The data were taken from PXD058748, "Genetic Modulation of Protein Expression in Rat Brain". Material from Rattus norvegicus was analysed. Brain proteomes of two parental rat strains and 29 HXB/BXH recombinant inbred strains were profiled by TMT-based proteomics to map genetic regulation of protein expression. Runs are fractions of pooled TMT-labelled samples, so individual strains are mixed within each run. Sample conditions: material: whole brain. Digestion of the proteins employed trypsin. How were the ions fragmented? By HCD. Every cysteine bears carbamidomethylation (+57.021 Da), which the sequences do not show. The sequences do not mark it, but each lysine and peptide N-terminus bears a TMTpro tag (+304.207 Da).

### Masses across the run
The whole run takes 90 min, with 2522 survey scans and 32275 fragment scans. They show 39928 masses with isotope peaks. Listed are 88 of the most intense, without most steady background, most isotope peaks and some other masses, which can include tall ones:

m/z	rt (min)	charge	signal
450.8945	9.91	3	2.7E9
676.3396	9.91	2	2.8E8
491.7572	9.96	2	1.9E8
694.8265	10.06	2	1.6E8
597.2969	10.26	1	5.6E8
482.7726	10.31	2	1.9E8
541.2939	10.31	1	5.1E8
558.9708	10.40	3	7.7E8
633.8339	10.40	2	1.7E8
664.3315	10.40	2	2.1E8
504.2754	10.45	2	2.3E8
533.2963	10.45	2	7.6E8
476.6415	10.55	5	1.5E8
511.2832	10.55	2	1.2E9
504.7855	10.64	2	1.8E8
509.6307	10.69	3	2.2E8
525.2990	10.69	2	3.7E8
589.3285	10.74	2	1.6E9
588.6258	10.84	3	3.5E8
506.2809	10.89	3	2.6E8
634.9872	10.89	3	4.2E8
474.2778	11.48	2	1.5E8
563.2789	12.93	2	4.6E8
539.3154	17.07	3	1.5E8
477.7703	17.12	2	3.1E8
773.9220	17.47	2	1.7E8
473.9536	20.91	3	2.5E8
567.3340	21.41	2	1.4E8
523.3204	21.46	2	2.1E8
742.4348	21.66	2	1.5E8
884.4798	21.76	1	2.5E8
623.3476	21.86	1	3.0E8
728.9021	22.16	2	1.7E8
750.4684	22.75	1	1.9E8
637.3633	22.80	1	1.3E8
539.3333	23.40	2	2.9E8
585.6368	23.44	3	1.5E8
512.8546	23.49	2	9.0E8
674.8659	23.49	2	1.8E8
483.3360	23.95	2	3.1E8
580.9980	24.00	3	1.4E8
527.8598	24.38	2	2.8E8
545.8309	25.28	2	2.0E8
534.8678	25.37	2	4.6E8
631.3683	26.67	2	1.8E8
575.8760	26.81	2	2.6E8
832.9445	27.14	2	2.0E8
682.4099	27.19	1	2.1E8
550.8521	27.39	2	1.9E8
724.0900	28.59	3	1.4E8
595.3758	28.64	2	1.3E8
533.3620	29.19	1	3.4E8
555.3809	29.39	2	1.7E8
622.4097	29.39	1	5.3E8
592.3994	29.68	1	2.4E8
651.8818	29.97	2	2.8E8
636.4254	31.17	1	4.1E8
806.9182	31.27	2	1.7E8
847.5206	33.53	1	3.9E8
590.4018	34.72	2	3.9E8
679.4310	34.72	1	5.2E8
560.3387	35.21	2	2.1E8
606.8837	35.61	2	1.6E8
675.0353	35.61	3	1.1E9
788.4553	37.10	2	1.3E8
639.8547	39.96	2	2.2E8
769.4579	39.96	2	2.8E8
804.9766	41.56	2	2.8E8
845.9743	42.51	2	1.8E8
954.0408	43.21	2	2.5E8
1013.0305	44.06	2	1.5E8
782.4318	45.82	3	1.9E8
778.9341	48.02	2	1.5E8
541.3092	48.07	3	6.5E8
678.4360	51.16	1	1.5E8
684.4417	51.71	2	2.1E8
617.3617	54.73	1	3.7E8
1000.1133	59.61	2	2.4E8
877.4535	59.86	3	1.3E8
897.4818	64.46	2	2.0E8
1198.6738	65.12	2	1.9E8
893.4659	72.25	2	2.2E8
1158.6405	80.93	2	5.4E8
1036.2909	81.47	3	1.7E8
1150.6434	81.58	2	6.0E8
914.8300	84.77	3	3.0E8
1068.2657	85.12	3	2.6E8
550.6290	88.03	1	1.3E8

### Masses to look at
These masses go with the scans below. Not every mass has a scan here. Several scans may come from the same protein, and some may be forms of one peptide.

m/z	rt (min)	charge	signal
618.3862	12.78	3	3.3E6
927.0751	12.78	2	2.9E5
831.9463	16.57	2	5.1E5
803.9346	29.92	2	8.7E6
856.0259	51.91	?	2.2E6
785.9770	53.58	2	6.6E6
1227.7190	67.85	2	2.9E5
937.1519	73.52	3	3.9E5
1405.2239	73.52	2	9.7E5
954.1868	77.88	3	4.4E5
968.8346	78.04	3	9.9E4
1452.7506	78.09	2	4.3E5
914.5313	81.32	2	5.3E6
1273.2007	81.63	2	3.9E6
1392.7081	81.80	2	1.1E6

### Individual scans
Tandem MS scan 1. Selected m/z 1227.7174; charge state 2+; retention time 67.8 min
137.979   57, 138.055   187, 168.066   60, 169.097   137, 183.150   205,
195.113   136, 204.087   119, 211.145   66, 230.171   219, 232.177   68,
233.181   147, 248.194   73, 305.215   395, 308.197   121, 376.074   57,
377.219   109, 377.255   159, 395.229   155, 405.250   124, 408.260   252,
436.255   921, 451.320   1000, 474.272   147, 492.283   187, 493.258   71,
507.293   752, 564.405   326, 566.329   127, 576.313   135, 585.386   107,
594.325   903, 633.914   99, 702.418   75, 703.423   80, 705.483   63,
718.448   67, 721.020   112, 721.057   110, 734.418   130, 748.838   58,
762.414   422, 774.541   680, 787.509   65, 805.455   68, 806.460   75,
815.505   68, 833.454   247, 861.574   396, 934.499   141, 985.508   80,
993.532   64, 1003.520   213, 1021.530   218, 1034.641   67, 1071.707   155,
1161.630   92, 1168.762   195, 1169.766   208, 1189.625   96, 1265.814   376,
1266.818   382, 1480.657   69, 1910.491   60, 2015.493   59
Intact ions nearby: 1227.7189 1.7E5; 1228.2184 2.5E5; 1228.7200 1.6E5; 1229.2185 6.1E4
Proposed sequence: MASPAATSPAPPPISPIIK (99%)
Source protein: Cdc42 effector protein 1 (Cdc42ep1, A1A5P0)
Identified fragments: {"PA internal": 169.097, "PI-CO internal": 183.150, "PP internal": 195.113, "PI internal": 211.145, "whole tag": 305.215, "PPI internal": 308.197, "PPIS internal": 395.229, "PPPI internal": 405.250, "a1": 408.260, "b1": 436.255, "y1": 451.320, "PPPIS internal": 492.283, "b2": 507.293, "y2": 564.405, "a3": 566.329, "b3-H2O": 576.313, "b3": 594.325, "a5": 734.418, "b5": 762.414, "y4": 774.541, "a6": 805.455, "b6": 833.454, "y5": 861.574, "b7": 934.499, "a8": 993.532, "b8-H2O": 1003.520, "b8": 1021.530, "y7": 1071.707, "a10": 1161.630, "y8": 1168.762, "y8 13C": 1169.766, "b10": 1189.625, "y9": 1265.814, "y9 13C": 1266.818}

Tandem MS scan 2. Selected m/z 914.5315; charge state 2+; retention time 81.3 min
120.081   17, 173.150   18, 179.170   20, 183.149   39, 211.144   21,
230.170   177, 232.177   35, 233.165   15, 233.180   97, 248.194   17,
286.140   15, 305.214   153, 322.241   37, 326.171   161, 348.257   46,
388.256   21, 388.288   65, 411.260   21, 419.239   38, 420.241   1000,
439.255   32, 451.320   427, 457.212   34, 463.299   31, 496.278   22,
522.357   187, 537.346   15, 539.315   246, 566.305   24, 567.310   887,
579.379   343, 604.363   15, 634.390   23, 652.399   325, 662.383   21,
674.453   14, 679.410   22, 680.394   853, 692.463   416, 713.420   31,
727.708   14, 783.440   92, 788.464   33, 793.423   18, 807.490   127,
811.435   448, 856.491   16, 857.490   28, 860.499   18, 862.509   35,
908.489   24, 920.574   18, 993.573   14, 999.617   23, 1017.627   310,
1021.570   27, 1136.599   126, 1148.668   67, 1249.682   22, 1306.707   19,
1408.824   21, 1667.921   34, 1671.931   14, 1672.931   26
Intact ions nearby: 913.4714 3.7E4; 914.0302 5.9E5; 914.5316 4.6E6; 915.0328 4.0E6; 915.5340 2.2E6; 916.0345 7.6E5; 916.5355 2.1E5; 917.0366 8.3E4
Proposed sequence: DFIMPLDLGAK (99%)
Source protein: D-2-hydroxyglutarate dehydrogenase, mitochondrial (D2hgdh, P84850)
Identified fragments: {"Imm-F": 120.081, "PL-CO internal": 183.149, "PL internal": 211.144, "DLG internal": 286.140, "whole tag": 305.214, "PLD internal": 326.171, "b1": 420.241, "PLDL internal": 439.255, "y1": 451.320, "MPLD internal": 457.212, "PLDLG internal": 496.278, "y2": 522.357, "a2": 539.315, "b2": 567.310, "y3": 579.379, "a3": 652.399, "b3-H2O": 662.383, "y4-H2O": 674.453, "b3": 680.394, "y4": 692.463, "a4": 783.440, "b4-H2O": 793.423, "y5": 807.490, "b4": 811.435, "b5": 908.489, "y6": 920.574, "a6": 993.573, "y7-H2O": 999.617, "y7": 1017.627, "b6": 1021.570, "b7": 1136.599, "y8": 1148.668, "b8": 1249.682, "b9": 1306.707, "y10": 1408.824}

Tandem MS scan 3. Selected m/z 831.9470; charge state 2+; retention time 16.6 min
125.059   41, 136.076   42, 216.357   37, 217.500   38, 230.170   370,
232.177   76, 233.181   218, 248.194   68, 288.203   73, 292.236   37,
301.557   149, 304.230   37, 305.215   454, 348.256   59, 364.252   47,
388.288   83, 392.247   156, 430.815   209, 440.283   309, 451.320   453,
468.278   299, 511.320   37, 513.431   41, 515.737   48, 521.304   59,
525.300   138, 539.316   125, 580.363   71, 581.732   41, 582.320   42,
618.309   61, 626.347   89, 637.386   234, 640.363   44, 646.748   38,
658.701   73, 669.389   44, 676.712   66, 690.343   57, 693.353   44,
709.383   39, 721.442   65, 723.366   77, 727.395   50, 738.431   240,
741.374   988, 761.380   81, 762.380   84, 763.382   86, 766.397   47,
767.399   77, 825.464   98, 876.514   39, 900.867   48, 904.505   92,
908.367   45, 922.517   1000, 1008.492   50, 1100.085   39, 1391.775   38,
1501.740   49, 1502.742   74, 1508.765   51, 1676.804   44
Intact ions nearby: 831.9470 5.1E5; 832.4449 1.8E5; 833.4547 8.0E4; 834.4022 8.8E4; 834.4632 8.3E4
Proposed sequence: YGTDPSTGEK (99%)
Source protein: RING-type E3 ubiquitin-protein ligase PPIL2 (Ppil2, A6JSN3)
Identified fragments: {"Imm-Y": 136.076, "whole tag": 305.215, "a1": 440.283, "y1": 451.320, "b1": 468.278, "b2": 525.300, "y2": 580.363, "b3": 626.347, "y3": 637.386, "b4-H2O": 723.366, "y4": 738.431, "b4": 741.374, "y5": 825.464, "y6-H2O": 904.505, "y6": 922.517, "b7-H2O": 1008.492}

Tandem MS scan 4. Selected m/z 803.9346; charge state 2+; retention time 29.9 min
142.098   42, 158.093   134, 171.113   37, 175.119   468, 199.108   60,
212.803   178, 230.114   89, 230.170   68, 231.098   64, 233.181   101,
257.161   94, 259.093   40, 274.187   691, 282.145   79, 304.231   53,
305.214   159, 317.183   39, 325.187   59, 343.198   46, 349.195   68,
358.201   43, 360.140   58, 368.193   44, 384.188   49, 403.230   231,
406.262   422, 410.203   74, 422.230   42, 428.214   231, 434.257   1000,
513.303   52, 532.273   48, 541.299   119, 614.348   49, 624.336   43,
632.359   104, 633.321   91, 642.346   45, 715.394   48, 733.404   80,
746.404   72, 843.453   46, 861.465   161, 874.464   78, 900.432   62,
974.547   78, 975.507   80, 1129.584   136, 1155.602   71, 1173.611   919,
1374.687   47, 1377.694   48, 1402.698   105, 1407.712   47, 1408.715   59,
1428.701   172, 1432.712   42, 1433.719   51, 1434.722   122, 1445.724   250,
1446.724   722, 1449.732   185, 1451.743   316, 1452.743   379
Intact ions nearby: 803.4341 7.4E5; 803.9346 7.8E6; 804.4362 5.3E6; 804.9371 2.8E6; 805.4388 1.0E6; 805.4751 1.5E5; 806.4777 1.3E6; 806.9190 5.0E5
Proposed sequence: EPTTQITEEVR (99%)
Source protein: Inositol 1,4,5-trisphosphate-gated calcium channel ITPR1 (Itpr1, P29994)
Identified fragments: {"y1-NH3": 158.093, "PT-CO internal": 171.113, "y1": 175.119, "PT internal": 199.108, "TQ internal": 230.114, "TE internal": 231.098, "y2-NH3": 257.161, "EE internal": 259.093, "y2": 274.187, "whole tag": 305.214, "TQI-H2O internal": 325.187, "TQI internal": 343.198, "TEE internal": 360.140, "y3": 403.230, "a1": 406.262, "PTTQ internal": 428.214, "b1": 434.257, "b2-H2O": 513.303, "y4": 532.273, "PTTQI internal": 541.299, "b3-H2O": 614.348, "b3": 632.359, "y5": 633.321, "PTTQIT internal": 642.346, "b4-H2O": 715.394, "b4": 733.404, "y6": 746.404, "b5-H2O": 843.453, "b5": 861.465, "y7": 874.464, "b6": 974.547, "y8": 975.507, "y10-H2O": 1155.602, "y10": 1173.611}

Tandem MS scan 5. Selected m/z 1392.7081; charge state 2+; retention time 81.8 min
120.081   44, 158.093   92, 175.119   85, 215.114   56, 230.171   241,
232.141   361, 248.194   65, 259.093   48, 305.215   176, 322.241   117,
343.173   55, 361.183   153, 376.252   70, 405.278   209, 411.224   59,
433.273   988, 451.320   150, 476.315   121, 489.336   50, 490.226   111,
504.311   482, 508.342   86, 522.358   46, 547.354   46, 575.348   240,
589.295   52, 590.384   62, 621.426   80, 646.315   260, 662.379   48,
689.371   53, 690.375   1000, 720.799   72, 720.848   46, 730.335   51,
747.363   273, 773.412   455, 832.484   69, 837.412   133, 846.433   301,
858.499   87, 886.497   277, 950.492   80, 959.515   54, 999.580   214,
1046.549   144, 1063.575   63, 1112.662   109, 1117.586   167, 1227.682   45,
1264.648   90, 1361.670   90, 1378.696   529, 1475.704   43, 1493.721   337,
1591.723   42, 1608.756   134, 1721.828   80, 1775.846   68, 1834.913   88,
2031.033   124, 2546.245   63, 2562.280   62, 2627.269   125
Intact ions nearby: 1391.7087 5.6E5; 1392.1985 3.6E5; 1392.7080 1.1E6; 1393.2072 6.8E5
Proposed sequence: QAADM(ox)ILLDDNFASIVTGVEEGR (99%)
Source protein: Sodium/potassium-transporting ATPase subunit alpha-3 (Atp1a3, P06687) (or a close relative)
Identified fragments: {"Imm-F": 120.081, "y1-NH3": 158.093, "y1": 175.119, "y2-NH3": 215.114, "y2": 232.141, "EE internal": 259.093, "whole tag": 305.215, "y3-H2O": 343.173, "y3": 361.183, "a1": 405.278, "b1": 433.273, "a2": 476.315, "y4": 490.226, "b2": 504.311, "a3": 547.354, "b3": 575.348, "y5": 589.295, "y6": 646.315, "a4": 662.379, "b4": 690.375, "y7-NH3": 730.335, "y7": 747.363, "b5-CH4SO": 773.412, "b5": 837.412, "y8": 846.433, "b6-CH4SO": 886.497, "b6": 950.492, "y9": 959.515, "b7-CH4SO": 999.580, "y10": 1046.549, "b7": 1063.575, "b8-CH4SO": 1112.662, "y11": 1117.586, "y12": 1264.648, "y13-NH3": 1361.670, "y13": 1378.696, "y14-H2O": 1475.704, "y14": 1493.721, "y15-NH3": 1591.723, "y15": 1608.756, "y16": 1721.828, "y17": 1834.913, "y19-CH4SO": 2031.033}

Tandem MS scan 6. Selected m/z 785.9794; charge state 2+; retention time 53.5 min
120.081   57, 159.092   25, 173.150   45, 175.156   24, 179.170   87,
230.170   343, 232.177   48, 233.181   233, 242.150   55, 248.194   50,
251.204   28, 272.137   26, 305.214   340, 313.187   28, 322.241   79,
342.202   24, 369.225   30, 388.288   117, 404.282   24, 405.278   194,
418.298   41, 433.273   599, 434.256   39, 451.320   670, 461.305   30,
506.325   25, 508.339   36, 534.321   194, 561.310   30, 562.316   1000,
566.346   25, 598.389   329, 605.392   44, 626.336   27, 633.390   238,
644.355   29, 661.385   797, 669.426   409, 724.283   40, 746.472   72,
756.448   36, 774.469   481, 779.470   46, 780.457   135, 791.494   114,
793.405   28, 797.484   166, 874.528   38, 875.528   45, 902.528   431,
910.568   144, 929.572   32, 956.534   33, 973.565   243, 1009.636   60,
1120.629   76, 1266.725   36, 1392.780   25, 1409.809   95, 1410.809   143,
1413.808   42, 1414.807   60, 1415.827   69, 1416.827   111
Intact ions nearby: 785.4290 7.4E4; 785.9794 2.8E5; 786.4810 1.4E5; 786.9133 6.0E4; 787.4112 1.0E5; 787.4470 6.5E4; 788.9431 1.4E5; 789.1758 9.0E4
Proposed sequence: QEVLQAFK (99%)
Source protein: Inositol 1,4,5-trisphosphate-gated calcium channel ITPR1 (Itpr1, P29994)
Identified fragments: {"Imm-F": 120.081, "LQ internal": 242.150, "whole tag": 305.214, "LQA internal": 313.187, "EVL internal": 342.202, "a1": 405.278, "b1": 433.273, "y1": 451.320, "a2": 534.321, "b2": 562.316, "y2": 598.389, "a3": 633.390, "b3-NH3": 644.355, "b3": 661.385, "y3": 669.426, "a4": 746.472, "b4": 774.469, "y4-H2O": 779.470, "y4-NH3": 780.457, "y4": 797.484, "a5": 874.528, "b5": 902.528, "y5": 910.568, "b6-NH3": 956.534, "b6": 973.565, "y6": 1009.636, "b7": 1120.629}

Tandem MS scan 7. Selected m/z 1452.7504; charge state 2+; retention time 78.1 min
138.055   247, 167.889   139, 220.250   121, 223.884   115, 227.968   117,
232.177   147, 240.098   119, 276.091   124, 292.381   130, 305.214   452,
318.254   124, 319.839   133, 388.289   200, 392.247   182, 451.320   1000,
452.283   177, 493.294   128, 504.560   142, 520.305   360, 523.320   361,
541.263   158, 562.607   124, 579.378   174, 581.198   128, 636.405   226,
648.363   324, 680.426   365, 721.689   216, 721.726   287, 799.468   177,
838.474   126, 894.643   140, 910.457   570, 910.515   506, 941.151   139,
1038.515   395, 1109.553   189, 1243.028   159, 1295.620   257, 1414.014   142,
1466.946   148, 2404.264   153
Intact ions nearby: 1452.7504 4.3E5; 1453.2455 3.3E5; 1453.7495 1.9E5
Proposed sequence: SQQFDQAADAELSWITETQK (99%)
Source protein: Dystonin (Dst, A0A8I5ZQD4)
Identified fragments: {"whole tag": 305.214, "b1": 392.247, "y1": 451.320, "b2": 520.305, "y2": 579.378, "b3": 648.363, "y3": 680.426, "b5": 910.457, "y5": 910.515, "b6": 1038.515, "b7": 1109.553, "b9": 1295.620}

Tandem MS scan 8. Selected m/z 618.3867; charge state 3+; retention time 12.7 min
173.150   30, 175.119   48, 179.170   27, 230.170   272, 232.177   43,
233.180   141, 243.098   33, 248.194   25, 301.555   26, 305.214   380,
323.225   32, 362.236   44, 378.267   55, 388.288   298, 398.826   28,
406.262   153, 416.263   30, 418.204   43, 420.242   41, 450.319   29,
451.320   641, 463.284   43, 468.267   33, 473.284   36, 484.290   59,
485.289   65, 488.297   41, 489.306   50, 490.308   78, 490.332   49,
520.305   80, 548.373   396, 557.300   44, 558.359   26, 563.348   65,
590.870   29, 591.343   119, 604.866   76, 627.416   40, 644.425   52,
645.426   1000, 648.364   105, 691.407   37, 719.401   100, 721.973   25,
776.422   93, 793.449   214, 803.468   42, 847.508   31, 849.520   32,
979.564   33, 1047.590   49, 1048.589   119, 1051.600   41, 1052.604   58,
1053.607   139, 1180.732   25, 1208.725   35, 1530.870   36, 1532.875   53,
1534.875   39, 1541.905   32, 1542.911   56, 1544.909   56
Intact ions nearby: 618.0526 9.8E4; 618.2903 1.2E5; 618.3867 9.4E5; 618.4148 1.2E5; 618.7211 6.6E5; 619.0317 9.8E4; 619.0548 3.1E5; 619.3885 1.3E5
Proposed sequence: TGGAGAGKPPK (99%)
Source protein: Potassium voltage-gated channel subfamily KQT member 2 (Kcnq2, O88943)
Identified fragments: {"whole tag": 305.214, "a1": 378.267, "b1": 406.262, "y1": 451.320, "b2": 463.284, "GK internal": 490.332, "b3": 520.305, "y2": 548.373, "a4": 563.348, "b4": 591.343, "b8++": 604.866, "y3-H2O": 627.416, "y3": 645.426, "b5": 648.364, "a6": 691.407, "b6": 719.401, "b7": 776.422, "a8": 1180.732, "b8": 1208.725}

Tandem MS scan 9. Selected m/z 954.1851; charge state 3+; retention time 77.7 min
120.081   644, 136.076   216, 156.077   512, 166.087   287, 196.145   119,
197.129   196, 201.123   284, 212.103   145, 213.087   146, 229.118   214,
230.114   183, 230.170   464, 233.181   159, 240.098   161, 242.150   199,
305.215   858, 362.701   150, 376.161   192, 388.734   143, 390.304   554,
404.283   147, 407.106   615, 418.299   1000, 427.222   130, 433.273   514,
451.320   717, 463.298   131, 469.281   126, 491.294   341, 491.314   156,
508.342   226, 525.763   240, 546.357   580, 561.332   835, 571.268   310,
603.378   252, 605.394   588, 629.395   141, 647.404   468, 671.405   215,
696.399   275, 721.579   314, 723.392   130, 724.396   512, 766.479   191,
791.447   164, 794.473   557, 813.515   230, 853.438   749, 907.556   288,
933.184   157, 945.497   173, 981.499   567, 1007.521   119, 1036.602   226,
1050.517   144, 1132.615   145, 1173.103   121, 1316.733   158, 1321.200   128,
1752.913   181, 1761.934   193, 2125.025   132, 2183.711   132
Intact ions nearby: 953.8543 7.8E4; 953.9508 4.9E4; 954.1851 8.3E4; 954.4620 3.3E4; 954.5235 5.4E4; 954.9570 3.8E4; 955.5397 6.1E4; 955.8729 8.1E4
Proposed sequence: LQTFLETQSQALTEVDM(ox)PGK (90%)
Source protein: Dystonin (Dst, A0A8I5ZQD4)
Identified fragments: {"Imm-F": 120.081, "whole tag": 305.215, "a1": 390.304, "b1": 418.299, "y1": 451.320, "y2-NH3": 491.314, "y2": 508.342, "b2": 546.357, "y3": 605.394, "b3-H2O": 629.395, "b3": 647.404, "a4": 766.479, "b4": 794.473, "y13-H2O++": 853.438, "b5": 907.556, "b6": 1036.602, "y8-CH4SO": 1132.615, "y10-CH4SO": 1316.733}

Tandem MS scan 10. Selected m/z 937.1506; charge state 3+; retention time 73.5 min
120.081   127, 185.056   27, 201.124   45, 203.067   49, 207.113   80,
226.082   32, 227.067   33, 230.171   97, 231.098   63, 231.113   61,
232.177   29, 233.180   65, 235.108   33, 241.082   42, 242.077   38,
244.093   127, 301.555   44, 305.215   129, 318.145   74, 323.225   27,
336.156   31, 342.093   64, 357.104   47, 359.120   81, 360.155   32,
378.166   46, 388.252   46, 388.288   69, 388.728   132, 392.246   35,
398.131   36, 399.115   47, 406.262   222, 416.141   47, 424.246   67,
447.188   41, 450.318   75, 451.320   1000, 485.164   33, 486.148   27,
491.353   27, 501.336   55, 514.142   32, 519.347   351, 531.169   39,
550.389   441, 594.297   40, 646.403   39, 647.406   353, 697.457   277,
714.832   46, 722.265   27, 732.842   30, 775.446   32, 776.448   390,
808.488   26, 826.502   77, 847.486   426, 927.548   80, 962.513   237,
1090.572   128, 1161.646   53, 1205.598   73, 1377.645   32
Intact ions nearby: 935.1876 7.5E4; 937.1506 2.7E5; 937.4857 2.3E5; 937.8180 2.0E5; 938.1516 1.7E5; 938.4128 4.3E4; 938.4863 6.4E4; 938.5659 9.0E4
Proposed sequence: TIQEADQDGDSAISFTEFVK (99%)
Source protein: Calcineurin B homologous protein 1 (Chp1, P61023)
Identified fragments: {"Imm-F": 120.081, "DS-H2O internal": 185.056, "IS internal": 201.124, "DS internal": 203.067, "SF-CO internal": 207.113, "TE internal": 231.098, "SF internal": 235.108, "DQ internal": 244.093, "whole tag": 305.215, "SFT-H2O internal": 318.145, "SFT internal": 336.156, "DQD internal": 359.120, "FTE-H2O internal": 360.155, "FTE internal": 378.166, "b1": 406.262, "DQDG internal": 416.141, "y1": 451.320, "a2": 491.353, "b2-H2O": 501.336, "b2": 519.347, "y2": 550.389, "b3": 647.406, "y3": 697.457, "b4": 776.448, "y4-H2O": 808.488, "y4": 826.502, "b5": 847.486, "y5": 927.548, "b6": 962.513, "b7": 1090.572, "y7": 1161.646, "b8": 1205.598, "b10": 1377.645}

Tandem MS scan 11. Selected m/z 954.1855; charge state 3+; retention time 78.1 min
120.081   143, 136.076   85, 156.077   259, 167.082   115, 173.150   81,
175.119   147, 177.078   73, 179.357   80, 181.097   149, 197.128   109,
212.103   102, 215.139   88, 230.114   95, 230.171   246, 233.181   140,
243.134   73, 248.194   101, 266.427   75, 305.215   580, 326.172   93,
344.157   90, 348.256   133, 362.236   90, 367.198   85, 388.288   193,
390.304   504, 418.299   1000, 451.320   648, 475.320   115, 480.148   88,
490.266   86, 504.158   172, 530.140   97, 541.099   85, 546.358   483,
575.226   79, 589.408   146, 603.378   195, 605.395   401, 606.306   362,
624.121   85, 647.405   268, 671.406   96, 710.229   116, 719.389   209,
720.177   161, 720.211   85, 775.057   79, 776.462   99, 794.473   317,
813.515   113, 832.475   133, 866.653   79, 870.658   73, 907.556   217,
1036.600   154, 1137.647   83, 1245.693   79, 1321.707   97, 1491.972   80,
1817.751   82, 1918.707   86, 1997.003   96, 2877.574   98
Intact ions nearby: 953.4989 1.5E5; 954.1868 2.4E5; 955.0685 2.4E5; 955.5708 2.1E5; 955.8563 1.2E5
Same precursor as scan 9 and at about the same time. The peaks in common include that scan's b1, b2, b3, b4, b5, b6, y1 and y3.
Proposed sequence: LQTFLETQSQALTEVDM(ox)PGK (90%)
Source protein: Dystonin (Dst, A0A8I5ZQD4)
Identified fragments: {"Imm-F": 120.081, "whole tag": 305.215, "QSQ internal": 344.157, "a1": 390.304, "b1": 418.299, "y1": 451.320, "QTFL internal": 490.266, "b2": 546.358, "y3": 605.395, "b3": 647.405, "b4-H2O": 776.462, "b4": 794.473, "b5": 907.556, "b6": 1036.600, "b7": 1137.647}

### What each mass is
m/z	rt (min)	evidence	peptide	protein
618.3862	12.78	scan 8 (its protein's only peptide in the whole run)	TGGAGAGKPPK	Kcnq2 (rests on one peptide)
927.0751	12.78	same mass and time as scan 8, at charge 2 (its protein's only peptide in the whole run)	TGGAGAGKPPK	Kcnq2 (rests on one peptide)
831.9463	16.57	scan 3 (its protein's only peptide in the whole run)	YGTDPSTGEK	Ppil2 (rests on one peptide)
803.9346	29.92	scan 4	EPTTQITEEVR	Itpr1
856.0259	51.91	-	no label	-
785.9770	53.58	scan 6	QEVLQAFK	Itpr1
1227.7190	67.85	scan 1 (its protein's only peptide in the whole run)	MASPAATSPAPPPISPIIK	Cdc42ep1 (rests on one peptide)
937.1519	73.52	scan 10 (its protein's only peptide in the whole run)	TIQEADQDGDSAISFTEFVK	Chp1 (rests on one peptide)
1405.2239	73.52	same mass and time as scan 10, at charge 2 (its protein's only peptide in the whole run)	TIQEADQDGDSAISFTEFVK	Chp1 (rests on one peptide)
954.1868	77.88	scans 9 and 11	LQTFLETQSQALTEVDM(ox)PGK	Dst
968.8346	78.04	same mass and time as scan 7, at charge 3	SQQFDQAADAELSWITETQK	Dst
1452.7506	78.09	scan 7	SQQFDQAADAELSWITETQK	Dst
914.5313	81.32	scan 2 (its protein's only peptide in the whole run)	DFIMPLDLGAK	D2hgdh (rests on one peptide)
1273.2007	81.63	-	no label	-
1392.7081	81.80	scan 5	QAADM(ox)ILLDDNFASIVTGVEEGR	Atp1a3 (or a close relative)

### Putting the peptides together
- Scans 4 and 6: 2 peptides of Inositol 1,4,5-trisphosphate-gated calcium channel ITPR1 (Itpr1, P29994). These scans cover residues 1091-1098 and 1903-1913 of its 2750 residues.
- Scans 7, 9 and 11: 2 peptides of Dystonin (Dst, A0A8I5ZQD4). These scans cover residues 4371-4390 and 5923-5942 of its 7701 residues.